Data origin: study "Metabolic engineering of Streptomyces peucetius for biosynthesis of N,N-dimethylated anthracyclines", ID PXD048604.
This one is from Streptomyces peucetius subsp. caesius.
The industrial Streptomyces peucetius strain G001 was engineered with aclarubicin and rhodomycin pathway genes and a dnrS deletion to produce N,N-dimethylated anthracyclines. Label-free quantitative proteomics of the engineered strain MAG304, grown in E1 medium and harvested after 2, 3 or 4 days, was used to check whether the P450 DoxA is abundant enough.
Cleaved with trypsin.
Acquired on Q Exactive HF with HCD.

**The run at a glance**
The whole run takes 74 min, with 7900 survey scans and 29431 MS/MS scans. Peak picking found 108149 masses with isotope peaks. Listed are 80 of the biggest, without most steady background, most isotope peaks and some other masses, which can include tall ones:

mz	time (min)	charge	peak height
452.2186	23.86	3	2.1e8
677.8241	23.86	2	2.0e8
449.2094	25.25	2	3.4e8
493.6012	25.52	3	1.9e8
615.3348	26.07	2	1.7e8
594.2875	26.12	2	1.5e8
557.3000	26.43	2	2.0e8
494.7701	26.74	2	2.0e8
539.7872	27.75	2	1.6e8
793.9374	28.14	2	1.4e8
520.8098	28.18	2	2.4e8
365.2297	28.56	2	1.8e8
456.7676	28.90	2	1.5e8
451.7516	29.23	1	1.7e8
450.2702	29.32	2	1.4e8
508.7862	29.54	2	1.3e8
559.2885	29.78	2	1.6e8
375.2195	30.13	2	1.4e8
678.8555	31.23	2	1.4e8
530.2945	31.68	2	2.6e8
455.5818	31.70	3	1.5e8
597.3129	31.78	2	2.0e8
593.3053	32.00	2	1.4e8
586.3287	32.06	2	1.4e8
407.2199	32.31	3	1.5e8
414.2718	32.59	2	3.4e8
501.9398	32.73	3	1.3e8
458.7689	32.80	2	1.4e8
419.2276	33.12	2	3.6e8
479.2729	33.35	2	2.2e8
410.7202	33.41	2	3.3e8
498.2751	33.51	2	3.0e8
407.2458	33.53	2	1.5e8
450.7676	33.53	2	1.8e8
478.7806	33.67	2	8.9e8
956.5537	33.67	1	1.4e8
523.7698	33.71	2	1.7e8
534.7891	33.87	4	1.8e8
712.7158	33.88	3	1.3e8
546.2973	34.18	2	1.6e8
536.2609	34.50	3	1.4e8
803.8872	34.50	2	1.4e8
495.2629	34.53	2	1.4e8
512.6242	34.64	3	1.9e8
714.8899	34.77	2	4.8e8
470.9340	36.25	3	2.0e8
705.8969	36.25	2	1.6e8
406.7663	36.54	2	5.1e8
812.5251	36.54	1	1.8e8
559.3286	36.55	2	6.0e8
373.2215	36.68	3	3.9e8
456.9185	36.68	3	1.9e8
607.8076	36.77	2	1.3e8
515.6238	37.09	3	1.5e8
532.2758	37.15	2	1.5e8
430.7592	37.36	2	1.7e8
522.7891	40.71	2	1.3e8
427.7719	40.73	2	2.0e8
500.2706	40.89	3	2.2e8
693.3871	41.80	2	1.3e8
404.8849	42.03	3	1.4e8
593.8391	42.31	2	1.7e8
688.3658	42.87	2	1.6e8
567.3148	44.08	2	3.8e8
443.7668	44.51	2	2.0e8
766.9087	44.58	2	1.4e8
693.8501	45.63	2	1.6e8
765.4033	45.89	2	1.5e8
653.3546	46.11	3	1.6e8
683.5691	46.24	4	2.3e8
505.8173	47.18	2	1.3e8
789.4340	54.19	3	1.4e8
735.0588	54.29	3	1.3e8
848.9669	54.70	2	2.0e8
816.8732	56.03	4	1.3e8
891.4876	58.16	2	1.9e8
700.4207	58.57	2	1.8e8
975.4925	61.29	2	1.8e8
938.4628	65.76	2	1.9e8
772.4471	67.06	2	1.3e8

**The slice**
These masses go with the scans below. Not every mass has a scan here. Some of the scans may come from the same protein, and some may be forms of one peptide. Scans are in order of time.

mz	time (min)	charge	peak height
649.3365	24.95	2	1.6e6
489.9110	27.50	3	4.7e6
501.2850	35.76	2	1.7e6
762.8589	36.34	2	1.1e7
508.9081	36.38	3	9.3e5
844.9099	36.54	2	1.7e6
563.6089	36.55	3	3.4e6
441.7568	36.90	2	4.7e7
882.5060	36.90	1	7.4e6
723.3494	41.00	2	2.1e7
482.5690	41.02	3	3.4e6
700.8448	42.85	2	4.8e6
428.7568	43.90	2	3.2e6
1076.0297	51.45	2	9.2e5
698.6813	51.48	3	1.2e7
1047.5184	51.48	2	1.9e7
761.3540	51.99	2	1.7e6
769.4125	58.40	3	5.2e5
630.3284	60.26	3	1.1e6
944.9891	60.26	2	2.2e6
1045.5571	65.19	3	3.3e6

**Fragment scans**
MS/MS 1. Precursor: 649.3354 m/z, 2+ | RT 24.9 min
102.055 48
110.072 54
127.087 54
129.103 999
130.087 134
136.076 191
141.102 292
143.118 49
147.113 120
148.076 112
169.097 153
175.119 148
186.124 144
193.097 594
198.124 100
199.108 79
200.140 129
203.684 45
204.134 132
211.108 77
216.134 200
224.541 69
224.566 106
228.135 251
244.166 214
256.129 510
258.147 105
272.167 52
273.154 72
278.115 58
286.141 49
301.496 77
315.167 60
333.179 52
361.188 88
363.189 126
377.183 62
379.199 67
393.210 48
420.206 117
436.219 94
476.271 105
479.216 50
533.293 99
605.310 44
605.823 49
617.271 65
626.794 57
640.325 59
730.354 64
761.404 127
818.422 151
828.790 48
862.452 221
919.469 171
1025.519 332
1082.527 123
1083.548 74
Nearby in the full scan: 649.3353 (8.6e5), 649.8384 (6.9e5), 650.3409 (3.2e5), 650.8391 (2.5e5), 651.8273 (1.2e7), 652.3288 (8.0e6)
Proposed peptide: none found

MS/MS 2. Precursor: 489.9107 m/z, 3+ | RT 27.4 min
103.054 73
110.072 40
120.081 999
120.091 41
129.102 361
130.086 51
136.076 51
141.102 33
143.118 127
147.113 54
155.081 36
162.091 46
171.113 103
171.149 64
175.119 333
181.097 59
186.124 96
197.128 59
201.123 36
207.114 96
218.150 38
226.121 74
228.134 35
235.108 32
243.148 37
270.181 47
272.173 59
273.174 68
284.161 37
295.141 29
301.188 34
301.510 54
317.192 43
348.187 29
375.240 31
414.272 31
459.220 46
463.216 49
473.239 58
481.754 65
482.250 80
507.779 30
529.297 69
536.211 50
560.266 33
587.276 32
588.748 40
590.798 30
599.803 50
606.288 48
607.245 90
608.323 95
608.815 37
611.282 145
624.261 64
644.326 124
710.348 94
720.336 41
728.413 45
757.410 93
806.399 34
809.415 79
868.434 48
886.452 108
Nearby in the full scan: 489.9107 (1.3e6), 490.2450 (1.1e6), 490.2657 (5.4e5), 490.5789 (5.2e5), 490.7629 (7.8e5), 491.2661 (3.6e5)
Proposed peptide: not identified

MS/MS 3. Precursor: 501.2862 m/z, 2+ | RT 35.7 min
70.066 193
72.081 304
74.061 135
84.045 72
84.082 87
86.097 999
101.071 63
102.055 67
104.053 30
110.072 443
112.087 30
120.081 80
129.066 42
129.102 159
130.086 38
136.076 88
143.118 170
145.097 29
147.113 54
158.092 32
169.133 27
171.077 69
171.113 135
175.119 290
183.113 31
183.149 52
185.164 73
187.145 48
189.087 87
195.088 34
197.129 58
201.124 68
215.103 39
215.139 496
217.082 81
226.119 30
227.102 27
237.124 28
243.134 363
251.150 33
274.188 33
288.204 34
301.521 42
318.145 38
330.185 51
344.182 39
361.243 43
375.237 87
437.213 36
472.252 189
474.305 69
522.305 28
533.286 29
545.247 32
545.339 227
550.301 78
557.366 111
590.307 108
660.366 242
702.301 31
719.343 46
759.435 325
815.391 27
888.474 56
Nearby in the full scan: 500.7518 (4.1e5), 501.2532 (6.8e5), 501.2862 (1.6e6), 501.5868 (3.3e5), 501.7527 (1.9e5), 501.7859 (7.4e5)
Proposed peptide: LEVDAVTVR
ID confidence: 99%
Alternatives: none in contention
Peaks accounted for:
70.066 193 ?
72.081 304 imm V
74.061 135 imm T
84.045 72 imm E-H2O
84.082 87 ?
86.097 999 imm L/I
101.071 63 ?
102.055 67 imm E
104.053 30 ?
110.072 443 ?
112.087 30 imm R-NH3
120.081 80 ?
129.066 42 ?
129.102 159 ?
130.086 38 ?
136.076 88 ?
143.118 170 AV-CO internal
145.097 29 ?
147.113 54 ?
158.092 32 y1-NH3
169.133 27 ?
171.077 69 ?
171.113 135 AV internal
175.119 290 y1
183.113 31 VT-H2O internal
183.149 52 ?
185.164 73 ?
187.145 48 ?
189.087 87 ?
195.088 34 ?
197.129 58 ?
201.124 68 VT internal
215.103 39 VD internal
215.139 496 a2
217.082 81 ?
226.119 30 ?
227.102 27 ?
237.124 28 ?
243.134 363 b2
251.150 33 ?
274.188 33 y2
288.204 34 ?
301.521 42 ?
318.145 38 ?
330.185 51 ?
344.182 39 ?
361.243 43 ?
375.237 87 y3
437.213 36 ?
472.252 189 ?
474.305 69 y4
522.305 28 ?
533.286 29 ?
545.247 32 ?
545.339 227 y5
550.301 78 ?
557.366 111 ?
590.307 108 ?
660.366 242 y6
702.301 31 ?
719.343 46 ?
759.435 325 y7
815.391 27 ?
888.474 56 y8

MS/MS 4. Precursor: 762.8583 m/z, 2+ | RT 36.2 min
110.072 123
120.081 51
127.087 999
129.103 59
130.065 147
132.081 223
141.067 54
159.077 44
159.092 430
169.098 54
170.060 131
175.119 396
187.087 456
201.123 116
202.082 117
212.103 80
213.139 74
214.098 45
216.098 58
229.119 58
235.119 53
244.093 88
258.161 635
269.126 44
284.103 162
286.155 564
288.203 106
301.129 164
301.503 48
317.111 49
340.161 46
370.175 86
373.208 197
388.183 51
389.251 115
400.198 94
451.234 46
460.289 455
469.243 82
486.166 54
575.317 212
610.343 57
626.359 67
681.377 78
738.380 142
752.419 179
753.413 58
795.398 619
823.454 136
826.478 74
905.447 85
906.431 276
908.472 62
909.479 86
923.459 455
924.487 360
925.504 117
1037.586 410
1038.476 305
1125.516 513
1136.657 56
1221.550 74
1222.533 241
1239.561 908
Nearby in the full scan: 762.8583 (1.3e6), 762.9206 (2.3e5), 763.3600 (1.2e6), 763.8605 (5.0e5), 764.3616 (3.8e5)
Proposed peptide: VWNSDQGYDATLR
ID confidence: 98%
Alternatives: none in contention
Source protein: Aldo/keto reductase (OGH68_31385, A0ABY6IHZ2)
Peaks accounted for:
110.072 123 ?
120.081 51 ?
127.087 999 ?
129.103 59 ?
130.065 147 ?
132.081 223 ?
141.067 54 ?
159.077 44 ?
159.092 430 imm W
169.098 54 ?
170.060 131 ?
175.119 396 y1
187.087 456 ?
201.123 116 ?
202.082 117 NS internal
212.103 80 ?
213.139 74 ?
214.098 45 ?
216.098 58 DQ-CO internal
229.119 58 ?
235.119 53 ?
244.093 88 DQ internal
258.161 635 a2
269.126 44 ?
284.103 162 ?
286.155 564 b2
288.203 106 y2
301.129 164 WN internal
301.503 48 ?
317.111 49 NSD internal
340.161 46 ?
370.175 86 ?
373.208 197 ?
388.183 51 ?
389.251 115 y3
400.198 94 b3
451.234 46 ?
460.289 455 y4
469.243 82 ?
486.166 54 ?
575.317 212 y5
610.343 57 ?
626.359 67 ?
681.377 78 ?
738.380 142 y6
752.419 179 ?
753.413 58 ?
795.398 619 y7
823.454 136 ?
826.478 74 ?
905.447 85 y8-H2O
906.431 276 y8-NH3
908.472 62 ?
909.479 86 ?
923.459 455 y8
924.487 360 ?
925.504 117 ?
1037.586 410 ?
1038.476 305 ?
1125.516 513 y10
1136.657 56 ?
1221.550 74 y11-H2O
1222.533 241 y11-NH3
1239.561 908 y11

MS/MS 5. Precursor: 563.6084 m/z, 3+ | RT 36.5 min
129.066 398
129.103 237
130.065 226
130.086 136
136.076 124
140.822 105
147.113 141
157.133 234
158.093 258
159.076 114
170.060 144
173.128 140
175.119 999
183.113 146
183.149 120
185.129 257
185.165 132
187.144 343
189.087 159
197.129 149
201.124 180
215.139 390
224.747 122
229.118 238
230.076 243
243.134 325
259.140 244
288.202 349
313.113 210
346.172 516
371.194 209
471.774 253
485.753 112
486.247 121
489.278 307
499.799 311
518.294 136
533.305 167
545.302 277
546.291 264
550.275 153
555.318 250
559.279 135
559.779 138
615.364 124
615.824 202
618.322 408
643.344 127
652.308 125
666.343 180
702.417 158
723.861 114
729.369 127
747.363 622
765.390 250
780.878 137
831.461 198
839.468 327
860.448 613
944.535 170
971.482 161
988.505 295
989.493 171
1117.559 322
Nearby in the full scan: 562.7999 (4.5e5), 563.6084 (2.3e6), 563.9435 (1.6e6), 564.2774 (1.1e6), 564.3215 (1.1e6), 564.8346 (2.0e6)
Proposed peptide: GANDTLEQLEEARDK
ID confidence: 99%
Alternatives: none in contention
Source protein: Superoxide dismutase (OGH68_11990, A0ABY6I5M7)
Peaks accounted for:
129.066 398 b2
129.103 237 y1-H2O
130.065 226 ?
130.086 136 y1-NH3
136.076 124 ?
140.822 105 ?
147.113 141 y1
157.133 234 ?
158.093 258 ?
159.076 114 ?
170.060 144 ?
173.128 140 ?
175.119 999 ?
183.113 146 ?
183.149 120 ?
185.129 257 ?
185.165 132 ?
187.144 343 ?
189.087 159 ?
197.129 149 ?
201.124 180 ?
215.139 390 ?
224.747 122 ?
229.118 238 ?
230.076 243 ?
243.134 325 ?
259.140 244 ?
288.202 349 ?
313.113 210 ?
346.172 516 ?
371.194 209 LEQ internal
471.774 253 ?
485.753 112 y8-H2O(2+)
486.247 121 y8-NH3(2+)
489.278 307 y4
499.799 311 ?
518.294 136 ?
533.305 167 ?
545.302 277 ?
546.291 264 ?
550.275 153 y9-H2O(2+)
555.318 250 ?
559.279 135 y9(2+)
559.779 138 y9(2+) M+1
615.364 124 ?
615.824 202 y10(2+)
618.322 408 y5
643.344 127 ?
652.308 125 ?
666.343 180 y11(2+)
702.417 158 ?
723.861 114 y12(2+)
729.369 127 ?
747.363 622 y6
765.390 250 ?
780.878 137 y13(2+)
831.461 198 ?
839.468 327 ?
860.448 613 y7
944.535 170 ?
971.482 161 y8-NH3
988.505 295 y8
989.493 171 ?
1117.559 322 y9

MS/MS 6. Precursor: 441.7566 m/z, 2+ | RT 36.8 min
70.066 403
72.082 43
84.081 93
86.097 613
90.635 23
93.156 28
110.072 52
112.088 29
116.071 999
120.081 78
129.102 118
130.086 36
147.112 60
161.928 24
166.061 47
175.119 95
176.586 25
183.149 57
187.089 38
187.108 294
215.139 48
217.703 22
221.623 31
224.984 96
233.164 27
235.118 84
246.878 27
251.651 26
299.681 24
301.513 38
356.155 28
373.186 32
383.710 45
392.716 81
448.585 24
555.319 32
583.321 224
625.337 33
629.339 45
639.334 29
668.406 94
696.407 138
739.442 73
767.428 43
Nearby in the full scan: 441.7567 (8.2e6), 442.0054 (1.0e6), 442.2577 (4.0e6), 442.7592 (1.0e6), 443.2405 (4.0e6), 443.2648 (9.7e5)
Proposed peptide: DRTPLIAP
ID confidence: 98%
Alternatives: none in contention
Source protein: Superoxide dismutase (OGH68_11990, A0ABY6I5M7)
Peaks accounted for:
70.066 403 imm P
72.082 43 ?
84.081 93 ?
86.097 613 imm L/I
90.635 23 ?
93.156 28 ?
110.072 52 ?
112.088 29 imm R-NH3
116.071 999 y1
120.081 78 ?
129.102 118 ?
130.086 36 ?
147.112 60 ?
161.928 24 ?
166.061 47 ?
175.119 95 ?
176.586 25 ?
183.149 57 ?
187.089 38 ?
187.108 294 y2
215.139 48 ?
217.703 22 ?
221.623 31 ?
224.984 96 ?
233.164 27 ?
235.118 84 ?
246.878 27 ?
251.651 26 ?
299.681 24 ?
301.513 38 ?
356.155 28 b3-NH3
373.186 32 b3
383.710 45 ?
392.716 81 ?
448.585 24 ?
555.319 32 ?
583.321 224 b5
625.337 33 ?
629.339 45 ?
639.334 29 ?
668.406 94 a6
696.407 138 b6
739.442 73 ?
767.428 43 ?

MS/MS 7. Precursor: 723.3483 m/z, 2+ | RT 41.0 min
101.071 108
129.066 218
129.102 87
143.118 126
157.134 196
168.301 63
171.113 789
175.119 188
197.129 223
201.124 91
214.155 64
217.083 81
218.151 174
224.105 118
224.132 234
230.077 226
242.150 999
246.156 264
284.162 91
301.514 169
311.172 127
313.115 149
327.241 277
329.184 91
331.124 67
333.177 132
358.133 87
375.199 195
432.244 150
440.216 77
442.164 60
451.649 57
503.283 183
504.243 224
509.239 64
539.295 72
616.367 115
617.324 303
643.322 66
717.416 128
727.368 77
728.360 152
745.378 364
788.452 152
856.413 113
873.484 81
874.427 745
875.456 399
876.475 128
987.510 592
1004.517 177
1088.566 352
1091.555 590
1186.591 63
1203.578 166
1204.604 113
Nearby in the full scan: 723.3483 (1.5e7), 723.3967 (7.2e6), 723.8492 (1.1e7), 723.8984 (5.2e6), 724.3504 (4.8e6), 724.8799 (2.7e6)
Against scan 5, this peptide measures about 243.12 Da lighter. Shared peaks include scan 5's b2. Moved by the same mass: scan 5's y4 to 246.156 (y2 here), y5 to 375.199 (y3 here), y6 to 504.243 (y4 here), y7 to 617.324 (y5 here), y8 to 745.378 (y6 here).
Proposed peptide: GANDTLEQLEEAR
ID confidence: 99%
Alternatives: none in contention
Source protein: Superoxide dismutase (OGH68_11990, A0ABY6I5M7)
Peaks accounted for:
101.071 108 a2
129.066 218 b2
129.102 87 ?
143.118 126 ?
157.134 196 ?
168.301 63 ?
171.113 789 ?
175.119 188 y1
197.129 223 ?
201.124 91 ?
214.155 64 ?
217.083 81 ?
218.151 174 ?
224.105 118 ?
224.132 234 ?
230.077 226 ?
242.150 999 ?
246.156 264 y2
284.162 91 ?
301.514 169 ?
311.172 127 ?
313.115 149 NDT-H2O internal
327.241 277 ?
329.184 91 ?
331.124 67 NDT internal
333.177 132 ?
358.133 87 b4
375.199 195 y3
432.244 150 ?
440.216 77 ?
442.164 60 b5-NH3
451.649 57 ?
503.283 183 ?
504.243 224 y4
509.239 64 ?
539.295 72 ?
616.367 115 ?
617.324 303 y5
643.322 66 ?
717.416 128 ?
727.368 77 y6-H2O
728.360 152 y6-NH3
745.378 364 y6
788.452 152 ?
856.413 113 y7-H2O
873.484 81 ?
874.427 745 y7
875.456 399 ?
876.475 128 ?
987.510 592 y8
1004.517 177 ?
1088.566 352 y9
1091.555 590 ?
1186.591 63 ?
1203.578 166 y10
1204.604 113 ?
Looks chimeric with: IGAISESATLAVDAK (2+), giving b2 171.113, y2 218.151, b3 242.150, y3 333.177, y4 432.244, y5 503.283, y6 616.367, y7 717.416, y8 788.452, y11 1091.555

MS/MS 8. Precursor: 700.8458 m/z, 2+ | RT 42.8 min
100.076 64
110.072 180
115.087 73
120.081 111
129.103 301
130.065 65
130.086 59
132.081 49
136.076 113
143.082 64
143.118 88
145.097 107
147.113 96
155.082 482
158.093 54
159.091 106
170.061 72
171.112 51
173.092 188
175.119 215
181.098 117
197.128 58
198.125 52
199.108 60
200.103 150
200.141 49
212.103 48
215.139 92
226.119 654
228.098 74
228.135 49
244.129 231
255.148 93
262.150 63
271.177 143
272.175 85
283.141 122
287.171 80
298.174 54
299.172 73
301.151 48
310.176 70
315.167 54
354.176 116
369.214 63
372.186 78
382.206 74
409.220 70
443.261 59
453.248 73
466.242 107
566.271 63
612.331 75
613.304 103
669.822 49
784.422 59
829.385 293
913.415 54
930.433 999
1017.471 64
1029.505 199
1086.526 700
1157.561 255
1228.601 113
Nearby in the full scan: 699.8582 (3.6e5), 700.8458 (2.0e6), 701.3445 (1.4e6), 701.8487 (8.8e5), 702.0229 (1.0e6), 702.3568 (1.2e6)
Proposed peptide: ATAAGVTESFGFSR
ID confidence: 99%
Alternatives: none in contention
Peaks accounted for:
100.076 64 ?
110.072 180 ?
115.087 73 AA-CO internal
120.081 111 imm F
129.103 301 ?
130.065 65 ?
130.086 59 ?
132.081 49 ?
136.076 113 ?
143.082 64 AA internal
143.118 88 ?
145.097 107 a2
147.113 96 ?
155.082 482 b2-H2O
158.093 54 y1-NH3
159.091 106 ?
170.061 72 ?
171.112 51 ?
173.092 188 b2
175.119 215 y1
181.098 117 ?
197.128 58 ?
198.125 52 ?
199.108 60 ?
200.103 150 AAG internal
200.141 49 ?
212.103 48 ?
215.139 92 ?
226.119 654 b3-H2O
228.098 74 ?
228.135 49 AGV internal
244.129 231 b3
255.148 93 ?
262.150 63 y2
271.177 143 ?
272.175 85 ?
283.141 122 ?
287.171 80 a4
298.174 54 ?
299.172 73 AAGV internal
301.151 48 TAAG internal
310.176 70 ?
315.167 54 b4
354.176 116 b5-H2O
369.214 63 ?
372.186 78 b5
382.206 74 ?
409.220 70 y3
443.261 59 ?
453.248 73 b6-H2O
466.242 107 y4
566.271 63 ?
612.331 75 ?
613.304 103 ?
669.822 49 ?
784.422 59 ?
829.385 293 y7
913.415 54 y8-NH3
930.433 999 y8
1017.471 64 ?
1029.505 199 y9
1086.526 700 y10
1157.561 255 y11
1228.601 113 y12

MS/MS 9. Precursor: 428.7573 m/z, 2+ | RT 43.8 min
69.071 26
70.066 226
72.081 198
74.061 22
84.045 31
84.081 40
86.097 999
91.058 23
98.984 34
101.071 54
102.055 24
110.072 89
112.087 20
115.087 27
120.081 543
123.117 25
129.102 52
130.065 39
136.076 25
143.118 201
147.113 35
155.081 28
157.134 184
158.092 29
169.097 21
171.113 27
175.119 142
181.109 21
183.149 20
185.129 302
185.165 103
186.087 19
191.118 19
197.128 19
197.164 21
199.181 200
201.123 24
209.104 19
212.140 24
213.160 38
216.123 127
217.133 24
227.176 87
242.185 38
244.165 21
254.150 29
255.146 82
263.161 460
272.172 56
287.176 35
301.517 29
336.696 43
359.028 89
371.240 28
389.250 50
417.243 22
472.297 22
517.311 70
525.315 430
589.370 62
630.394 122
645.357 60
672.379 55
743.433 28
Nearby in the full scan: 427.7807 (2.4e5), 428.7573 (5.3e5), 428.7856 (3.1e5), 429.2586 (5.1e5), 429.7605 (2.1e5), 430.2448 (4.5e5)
Proposed peptide: IAFPGVPR
ID confidence: 99%
Alternatives: none in contention
Peaks accounted for:
69.071 26 ?
70.066 226 imm P
72.081 198 imm V
74.061 22 ?
84.045 31 ?
84.081 40 ?
86.097 999 imm L/I
91.058 23 ?
98.984 34 ?
101.071 54 ?
102.055 24 ?
110.072 89 ?
112.087 20 imm R-NH3
115.087 27 ?
120.081 543 imm F
123.117 25 ?
129.102 52 ?
130.065 39 ?
136.076 25 ?
143.118 201 ?
147.113 35 ?
155.081 28 PG internal
157.134 184 a2
158.092 29 y1-NH3
169.097 21 ?
171.113 27 ?
175.119 142 y1
181.109 21 ?
183.149 20 ?
185.129 302 b2
185.165 103 ?
186.087 19 ?
191.118 19 ?
197.128 19 VP internal
197.164 21 ?
199.181 200 ?
201.123 24 ?
209.104 19 ?
212.140 24 ?
213.160 38 ?
216.123 127 ?
217.133 24 ?
227.176 87 ?
242.185 38 ?
244.165 21 ?
254.150 29 PGV internal
255.146 82 y2-NH3
263.161 460 y5(2+)
272.172 56 y2
287.176 35 ?
301.517 29 ?
336.696 43 y6(2+)
359.028 89 ?
371.240 28 y3
389.250 50 ?
417.243 22 ?
472.297 22 ?
517.311 70 ?
525.315 430 y5
589.370 62 ?
630.394 122 ?
645.357 60 ?
672.379 55 y6
743.433 28 ?

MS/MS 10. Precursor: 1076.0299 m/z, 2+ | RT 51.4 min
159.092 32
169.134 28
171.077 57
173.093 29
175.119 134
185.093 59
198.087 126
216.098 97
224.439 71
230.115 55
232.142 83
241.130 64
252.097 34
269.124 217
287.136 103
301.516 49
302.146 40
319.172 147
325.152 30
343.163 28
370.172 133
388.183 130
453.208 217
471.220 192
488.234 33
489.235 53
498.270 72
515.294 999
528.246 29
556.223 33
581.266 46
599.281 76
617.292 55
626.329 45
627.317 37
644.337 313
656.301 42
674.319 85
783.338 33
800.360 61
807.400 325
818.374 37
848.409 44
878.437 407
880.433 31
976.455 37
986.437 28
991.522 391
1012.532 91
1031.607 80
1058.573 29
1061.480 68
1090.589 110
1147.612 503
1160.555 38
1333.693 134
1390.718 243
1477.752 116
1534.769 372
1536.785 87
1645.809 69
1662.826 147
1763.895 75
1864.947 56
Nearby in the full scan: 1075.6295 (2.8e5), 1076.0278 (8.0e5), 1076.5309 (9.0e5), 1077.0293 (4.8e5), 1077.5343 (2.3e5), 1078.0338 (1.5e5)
Proposed peptide: [Carbamidomethyl]-ASATTQGSGWGVLAYEPVSGR
ID confidence: 70%
Alternatives: anything else (30%)
Source protein: Superoxide dismutase (OGH68_11990, A0ABY6I5M7), if the peptide is right
Peaks accounted for:
159.092 32 imm W
169.134 28 ?
171.077 57 ?
173.093 29 AT internal
175.119 134 y1
185.093 59 ?
198.087 126 b2-H2O
216.098 97 b2
224.439 71 ?
230.115 55 TQ internal
232.142 83 y2
241.130 64 ?
252.097 34 ?
269.124 217 b3-H2O
287.136 103 b3
301.516 49 ?
302.146 40 y3-NH3
319.172 147 y3
325.152 30 ?
343.163 28 ?
370.172 133 b4-H2O
388.183 130 b4
453.208 217 ?
471.220 192 b5-H2O
488.234 33 ?
489.235 53 b5
498.270 72 y5-NH3
515.294 999 y5
528.246 29 ?
556.223 33 ?
581.266 46 ?
599.281 76 b6-H2O
617.292 55 b6
626.329 45 y6-H2O
627.317 37 y6-NH3
644.337 313 y6
656.301 42 b7-H2O
674.319 85 b7
783.338 33 ?
800.360 61 b9-H2O
807.400 325 y7
818.374 37 b9
848.409 44 ?
878.437 407 y8
880.433 31 ?
976.455 37 ?
986.437 28 b10-H2O
991.522 391 y9
1012.532 91 ?
1031.607 80 ?
1058.573 29 ?
1061.480 68 b11
1090.589 110 y10
1147.612 503 y11
1160.555 38 ?
1333.693 134 y12
1390.718 243 y13
1477.752 116 y14
1534.769 372 y15
1536.785 87 ?
1645.809 69 y16-NH3
1662.826 147 y16
1763.895 75 y17
1864.947 56 y18

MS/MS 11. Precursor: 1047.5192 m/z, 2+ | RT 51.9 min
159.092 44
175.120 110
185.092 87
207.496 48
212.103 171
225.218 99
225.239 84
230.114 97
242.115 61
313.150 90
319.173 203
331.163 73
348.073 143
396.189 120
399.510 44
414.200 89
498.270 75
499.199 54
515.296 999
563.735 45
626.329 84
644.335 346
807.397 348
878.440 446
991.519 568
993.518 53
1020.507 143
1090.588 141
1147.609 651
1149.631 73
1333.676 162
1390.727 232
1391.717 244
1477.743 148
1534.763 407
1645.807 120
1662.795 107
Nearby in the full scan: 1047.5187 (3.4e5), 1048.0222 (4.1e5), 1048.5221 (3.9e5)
Proposed peptide: ASATTQGSGWGVLAYEPVSGR
ID confidence: 99%
Alternatives: none in contention
Source protein: Superoxide dismutase (OGH68_11990, A0ABY6I5M7)
Peaks accounted for:
159.092 44 imm W
175.120 110 y1
185.092 87 ?
207.496 48 ?
212.103 171 b3-H2O
225.218 99 ?
225.239 84 ?
230.114 97 b3
242.115 61 ?
313.150 90 b4-H2O
319.173 203 y3
331.163 73 b4
348.073 143 ?
396.189 120 ?
399.510 44 ?
414.200 89 b5-H2O
498.270 75 y5-NH3
499.199 54 ?
515.296 999 y5
563.735 45 ?
626.329 84 y6-H2O
644.335 346 y6
807.397 348 y7
878.440 446 y8
991.519 568 y9
993.518 53 ?
1020.507 143 ?
1090.588 141 y10
1147.609 651 y11
1149.631 73 ?
1333.676 162 y12
1390.727 232 y13
1391.717 244 ?
1477.743 148 y14
1534.763 407 y15
1645.807 120 y16-NH3
1662.795 107 y16

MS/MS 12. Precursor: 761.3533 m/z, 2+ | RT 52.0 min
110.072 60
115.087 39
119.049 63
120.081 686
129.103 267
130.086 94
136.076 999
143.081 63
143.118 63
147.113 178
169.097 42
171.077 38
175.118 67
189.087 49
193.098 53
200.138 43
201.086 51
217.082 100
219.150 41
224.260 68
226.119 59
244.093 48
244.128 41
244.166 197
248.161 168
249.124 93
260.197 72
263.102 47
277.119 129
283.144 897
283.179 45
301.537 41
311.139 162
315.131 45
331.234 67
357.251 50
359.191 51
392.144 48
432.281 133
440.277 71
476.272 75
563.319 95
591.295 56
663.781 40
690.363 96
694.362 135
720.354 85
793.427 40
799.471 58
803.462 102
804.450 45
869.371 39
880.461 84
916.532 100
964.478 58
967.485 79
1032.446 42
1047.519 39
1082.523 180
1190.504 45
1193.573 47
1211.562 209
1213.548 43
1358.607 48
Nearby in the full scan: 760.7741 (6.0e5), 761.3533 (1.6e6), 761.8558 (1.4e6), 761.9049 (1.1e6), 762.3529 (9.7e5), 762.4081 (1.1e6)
Proposed peptide: YFEDSSVMMTALK
ID confidence: 99%
Alternatives: none in contention
Peaks accounted for:
110.072 60 ?
115.087 39 ?
119.049 63 ?
120.081 686 imm F
129.103 267 y1-H2O
130.086 94 y1-NH3
136.076 999 imm Y
143.081 63 ?
143.118 63 ?
147.113 178 y1
169.097 42 ?
171.077 38 ?
175.118 67 ?
189.087 49 ?
193.098 53 ?
200.138 43 ?
201.086 51 ?
217.082 100 ?
219.150 41 ?
224.260 68 ?
226.119 59 ?
244.093 48 ?
244.128 41 ?
244.166 197 ?
248.161 168 ?
249.124 93 FE-CO internal
260.197 72 y2
263.102 47 ?
277.119 129 FE internal
283.144 897 a2
283.179 45 ?
301.537 41 ?
311.139 162 b2
315.131 45 ?
331.234 67 y3
357.251 50 ?
359.191 51 ?
392.144 48 FED internal
432.281 133 y4
440.277 71 ?
476.272 75 ?
563.319 95 y5
591.295 56 ?
663.781 40 ?
690.363 96 ?
694.362 135 y6
720.354 85 ?
793.427 40 y7
799.471 58 ?
803.462 102 ?
804.450 45 ?
869.371 39 ?
880.461 84 y8
916.532 100 ?
964.478 58 ?
967.485 79 y9
1032.446 42 ?
1047.519 39 ?
1082.523 180 y10
1190.504 45 ?
1193.573 47 ?
1211.562 209 y11
1213.548 43 ?
1358.607 48 ?
Looks chimeric with: TDFDKLIVDVETK (2+), giving b2 217.082, y2 248.161, y4 476.272, y5 591.295, y6 690.363, b6 720.354, y8 916.532

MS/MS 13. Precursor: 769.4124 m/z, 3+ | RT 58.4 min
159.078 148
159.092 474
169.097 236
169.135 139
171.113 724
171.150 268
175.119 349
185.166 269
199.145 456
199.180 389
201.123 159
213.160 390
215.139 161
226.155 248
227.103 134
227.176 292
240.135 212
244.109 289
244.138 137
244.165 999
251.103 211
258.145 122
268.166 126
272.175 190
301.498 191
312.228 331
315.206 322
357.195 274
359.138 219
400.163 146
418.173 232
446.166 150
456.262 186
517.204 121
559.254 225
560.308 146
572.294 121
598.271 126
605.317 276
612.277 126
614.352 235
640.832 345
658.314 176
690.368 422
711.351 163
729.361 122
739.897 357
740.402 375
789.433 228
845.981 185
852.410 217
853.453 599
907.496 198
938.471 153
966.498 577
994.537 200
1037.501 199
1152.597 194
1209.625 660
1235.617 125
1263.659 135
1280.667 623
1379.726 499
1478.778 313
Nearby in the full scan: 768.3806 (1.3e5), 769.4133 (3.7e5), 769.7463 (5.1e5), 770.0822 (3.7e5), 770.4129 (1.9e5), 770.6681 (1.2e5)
Proposed peptide: VASDGWLVVVAGGTSHGVGLEAPK
ID confidence: 99%
Alternatives: none in contention
Peaks accounted for:
159.078 148 AS internal
159.092 474 imm W
169.097 236 AP internal
169.135 139 ?
171.113 724 b2
171.150 268 VV-CO internal
175.119 349 ?
185.166 269 LV-CO internal
199.145 456 VV internal
199.180 389 ?
201.123 159 ?
213.160 390 LV internal
215.139 161 ?
226.155 248 y2-H2O
227.103 134 ?
227.176 292 ?
240.135 212 b3-H2O
244.109 289 GW internal
244.138 137 ?
244.165 999 y2
251.103 211 ?
258.145 122 b3
268.166 126 ?
272.175 190 ?
301.498 191 ?
312.228 331 LVV internal
315.206 322 y3
357.195 274 GWL internal
359.138 219 DGW internal
400.163 146 ?
418.173 232 ?
446.166 150 SDGW internal
456.262 186 GWLV internal
517.204 121 ?
559.254 225 ?
560.308 146 ?
572.294 121 ?
598.271 126 b6-H2O
605.317 276 y13(2+)
612.277 126 ?
614.352 235 y6
640.832 345 y14(2+)
658.314 176 ?
690.368 422 y15(2+)
711.351 163 b7-H2O
729.361 122 b7
739.897 357 y16(2+)
740.402 375 y16(2+) M+1
789.433 228 y17(2+)
845.981 185 y18(2+)
852.410 217 ?
853.453 599 ?
907.496 198 y9
938.471 153 ?
966.498 577 ?
994.537 200 y10
1037.501 199 ?
1152.597 194 y12
1209.625 660 y13
1235.617 125 ?
1263.659 135 ?
1280.667 623 y14
1379.726 499 y15
1478.778 313 y16

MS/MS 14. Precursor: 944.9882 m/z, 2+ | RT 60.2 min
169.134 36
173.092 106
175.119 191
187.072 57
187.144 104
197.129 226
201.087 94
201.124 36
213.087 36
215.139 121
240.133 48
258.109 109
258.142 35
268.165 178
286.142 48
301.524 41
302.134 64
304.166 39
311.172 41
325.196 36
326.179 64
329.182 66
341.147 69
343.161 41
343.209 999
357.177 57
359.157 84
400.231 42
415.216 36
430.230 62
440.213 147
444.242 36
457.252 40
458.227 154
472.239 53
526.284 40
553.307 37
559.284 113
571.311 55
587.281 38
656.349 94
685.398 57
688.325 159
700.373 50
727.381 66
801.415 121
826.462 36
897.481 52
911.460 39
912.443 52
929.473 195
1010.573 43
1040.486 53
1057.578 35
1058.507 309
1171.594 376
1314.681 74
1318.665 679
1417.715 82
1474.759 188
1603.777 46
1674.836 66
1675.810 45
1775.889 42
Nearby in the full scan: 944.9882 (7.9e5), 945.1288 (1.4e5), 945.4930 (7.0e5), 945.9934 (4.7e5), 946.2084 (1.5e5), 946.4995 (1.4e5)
Proposed peptide: ITAEGVFLEQLETDPAR
ID confidence: 99%
Alternatives: none in contention
Peaks accounted for:
169.134 36 ?
173.092 106 TA internal
175.119 191 y1
187.072 57 EG internal
187.144 104 a2
197.129 226 b2-H2O
201.087 94 AE internal
201.124 36 ?
213.087 36 DP internal
215.139 121 b2
240.133 48 ?
258.109 109 EQ internal
258.142 35 ?
268.165 178 b3-H2O
286.142 48 EGV internal
301.524 41 ?
302.134 64 TAE internal
304.166 39 GVF internal
311.172 41 ?
325.196 36 y3-H2O
326.179 64 y3-NH3
329.182 66 ?
341.147 69 ?
343.161 41 ?
343.209 999 y3
357.177 57 AEGV internal
359.157 84 TAEG internal
400.231 42 ?
415.216 36 b4
430.230 62 ?
440.213 147 ?
444.242 36 a5
457.252 40 ?
458.227 154 y4
472.239 53 b5
526.284 40 ?
553.307 37 b6-H2O
559.284 113 y5
571.311 55 b6
587.281 38 ?
656.349 94 ?
685.398 57 ?
688.325 159 y6
700.373 50 b7-H2O
727.381 66 ?
801.415 121 y7
826.462 36 ?
897.481 52 ?
911.460 39 y8-H2O
912.443 52 y8-NH3
929.473 195 y8
1010.573 43 ?
1040.486 53 y9-H2O
1057.578 35 ?
1058.507 309 y9
1171.594 376 y10
1314.681 74 ?
1318.665 679 y11
1417.715 82 y12
1474.759 188 y13
1603.777 46 y14
1674.836 66 y15
1675.810 45 ?
1775.889 42 y16

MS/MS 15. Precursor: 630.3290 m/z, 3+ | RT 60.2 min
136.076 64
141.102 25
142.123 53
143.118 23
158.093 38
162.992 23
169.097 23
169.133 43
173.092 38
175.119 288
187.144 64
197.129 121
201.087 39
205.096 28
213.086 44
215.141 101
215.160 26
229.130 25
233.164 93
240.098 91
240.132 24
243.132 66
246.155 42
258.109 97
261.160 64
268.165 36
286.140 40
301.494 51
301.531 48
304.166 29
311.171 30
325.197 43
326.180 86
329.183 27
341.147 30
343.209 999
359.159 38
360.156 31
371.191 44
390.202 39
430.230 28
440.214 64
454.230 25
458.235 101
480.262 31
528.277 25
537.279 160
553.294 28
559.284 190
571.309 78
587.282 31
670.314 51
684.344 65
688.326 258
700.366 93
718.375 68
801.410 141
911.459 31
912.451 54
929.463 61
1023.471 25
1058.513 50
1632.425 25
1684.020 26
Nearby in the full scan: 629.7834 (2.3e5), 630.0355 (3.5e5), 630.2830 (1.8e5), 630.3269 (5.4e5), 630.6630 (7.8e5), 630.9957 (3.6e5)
Same neutral mass as scan 14, at another charge and at about the same time. Recurring here: that scan's y1, y3, y4, y5, y6, y7, y8 and y9.
Proposed peptide: ITAEGVFLEQLETDPAR
ID confidence: 99%
Alternatives: none in contention
Peaks accounted for:
136.076 64 ?
141.102 25 PA-CO internal
142.123 53 ?
143.118 23 ?
158.093 38 y1-NH3
162.992 23 ?
169.097 23 PA internal
169.133 43 ?
173.092 38 TA internal
175.119 288 y1
187.144 64 a2
197.129 121 b2-H2O
201.087 39 AE internal
205.096 28 ?
213.086 44 DP internal
215.141 101 b2
215.160 26 ?
229.130 25 y2-NH3
233.164 93 FL-CO internal
240.098 91 EQ-H2O internal
240.132 24 ?
243.132 66 LE internal
246.155 42 y2
258.109 97 EQ internal
261.160 64 FL internal
268.165 36 b3-H2O
286.140 40 EGV internal
301.494 51 ?
301.531 48 ?
304.166 29 GVF internal
311.171 30 ?
325.197 43 y3-H2O
326.180 86 y3-NH3
329.183 27 ?
341.147 30 ?
343.209 999 y3
359.159 38 TAEG internal
360.156 31 ?
371.191 44 LEQ internal
390.202 39 FLE internal
430.230 28 ?
440.214 64 ?
454.230 25 b5-H2O
458.235 101 y4
480.262 31 ?
528.277 25 ?
537.279 160 ?
553.294 28 b6-H2O
559.284 190 y5
571.309 78 b6
587.282 31 ?
670.314 51 y6-H2O
684.344 65 ?
688.326 258 y6
700.366 93 b7-H2O
718.375 68 b7
801.410 141 y7
911.459 31 y8-H2O
912.451 54 y8-NH3
929.463 61 y8
1023.471 25 ?
1058.513 50 y9
1632.425 25 ?
1684.020 26 ?

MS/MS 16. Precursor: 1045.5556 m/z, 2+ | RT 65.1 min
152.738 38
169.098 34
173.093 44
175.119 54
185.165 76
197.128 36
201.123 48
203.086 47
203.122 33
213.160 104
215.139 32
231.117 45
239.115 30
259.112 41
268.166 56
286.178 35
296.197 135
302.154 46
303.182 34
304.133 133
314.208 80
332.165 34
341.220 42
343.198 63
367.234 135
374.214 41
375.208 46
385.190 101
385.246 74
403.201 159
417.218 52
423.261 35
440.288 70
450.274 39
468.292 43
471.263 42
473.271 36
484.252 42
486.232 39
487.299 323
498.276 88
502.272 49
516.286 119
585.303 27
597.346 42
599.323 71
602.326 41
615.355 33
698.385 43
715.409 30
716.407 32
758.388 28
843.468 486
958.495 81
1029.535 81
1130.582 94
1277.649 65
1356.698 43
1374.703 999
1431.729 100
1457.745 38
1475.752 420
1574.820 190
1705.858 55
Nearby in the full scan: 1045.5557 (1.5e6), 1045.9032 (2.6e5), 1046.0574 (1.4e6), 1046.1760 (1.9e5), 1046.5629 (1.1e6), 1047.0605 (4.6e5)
Proposed peptide: VLTAMVTPFTADGALDLAGAR
ID confidence: 99%
Alternatives: none in contention
Peaks accounted for:
152.738 38 ?
169.098 34 ?
173.093 44 TA internal
175.119 54 y1
185.165 76 a2
197.128 36 LT-H2O internal
201.123 48 VT internal
203.086 47 AM internal
203.122 33 MV-CO internal
213.160 104 b2
215.139 32 LT internal
231.117 45 MV internal
239.115 30 ?
259.112 41 ?
268.166 56 LTA-H2O internal
286.178 35 LTA internal
296.197 135 b3-H2O
302.154 46 AMV internal
303.182 34 y3
304.133 133 TAM internal
314.208 80 b3
332.165 34 MVT internal
341.220 42 ?
343.198 63 ?
367.234 135 b4-H2O
374.214 41 y4
375.208 46 ?
385.190 101 ?
385.246 74 b4
403.201 159 TAMV internal
417.218 52 LTAM internal
423.261 35 ?
440.288 70 ?
450.274 39 ?
468.292 43 ?
471.263 42 ?
473.271 36 ?
484.252 42 ?
486.232 39 ?
487.299 323 y5
498.276 88 b5-H2O
502.272 49 ?
516.286 119 b5
585.303 27 y6-NH3
597.346 42 b6-H2O
599.323 71 ?
602.326 41 y6
615.355 33 b6
698.385 43 b7-H2O
715.409 30 y7
716.407 32 b7
758.388 28 ?
843.468 486 y9
958.495 81 y10
1029.535 81 y11
1130.582 94 y12
1277.649 65 y13
1356.698 43 y14-H2O
1374.703 999 y14
1431.729 100 ?
1457.745 38 y15-H2O
1475.752 420 y15
1574.820 190 y16
1705.858 55 y17

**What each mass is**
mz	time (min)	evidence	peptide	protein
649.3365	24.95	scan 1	no label	-
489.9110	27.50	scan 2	no label	-
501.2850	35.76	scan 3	LEVDAVTVR	-
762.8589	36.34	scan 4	VWNSDQGYDATLR	Aldo/keto reductase (A0ABY6IHZ2)
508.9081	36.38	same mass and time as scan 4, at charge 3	VWNSDQGYDATLR	Aldo/keto reductase (A0ABY6IHZ2)
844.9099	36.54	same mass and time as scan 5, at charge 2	GANDTLEQLEEARDK	Superoxide dismutase (A0ABY6I5M7)
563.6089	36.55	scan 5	GANDTLEQLEEARDK	Superoxide dismutase (A0ABY6I5M7)
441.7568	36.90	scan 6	DRTPLIAP	Superoxide dismutase (A0ABY6I5M7)
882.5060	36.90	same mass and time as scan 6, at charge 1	DRTPLIAP	Superoxide dismutase (A0ABY6I5M7)
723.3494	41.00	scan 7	GANDTLEQLEEAR	Superoxide dismutase (A0ABY6I5M7)
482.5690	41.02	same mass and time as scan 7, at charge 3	GANDTLEQLEEAR	Superoxide dismutase (A0ABY6I5M7)
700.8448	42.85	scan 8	ATAAGVTESFGFSR	-
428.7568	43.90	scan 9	IAFPGVPR	-
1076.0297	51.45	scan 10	[Carbamidomethyl]-ASATTQGSGWGVLAYEPVSGR (uncertain)	Superoxide dismutase (A0ABY6I5M7), if the peptide is right
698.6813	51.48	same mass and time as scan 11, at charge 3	ASATTQGSGWGVLAYEPVSGR	Superoxide dismutase (A0ABY6I5M7)
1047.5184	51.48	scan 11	ASATTQGSGWGVLAYEPVSGR	Superoxide dismutase (A0ABY6I5M7)
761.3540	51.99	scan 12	YFEDSSVMMTALK	-
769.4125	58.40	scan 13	VASDGWLVVVAGGTSHGVGLEAPK	-
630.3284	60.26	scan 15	ITAEGVFLEQLETDPAR	-
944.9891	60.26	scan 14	ITAEGVFLEQLETDPAR	-
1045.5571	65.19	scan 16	VLTAMVTPFTADGALDLAGAR	-

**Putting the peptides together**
- Scans 5, 6, 7 and 11: 4 peptides of Superoxide dismutase (OGH68_11990, A0ABY6I5M7). These scans cover residues 39-53, 121-141 and 204-211 of its 211 residues. Scan 10 may belong here too.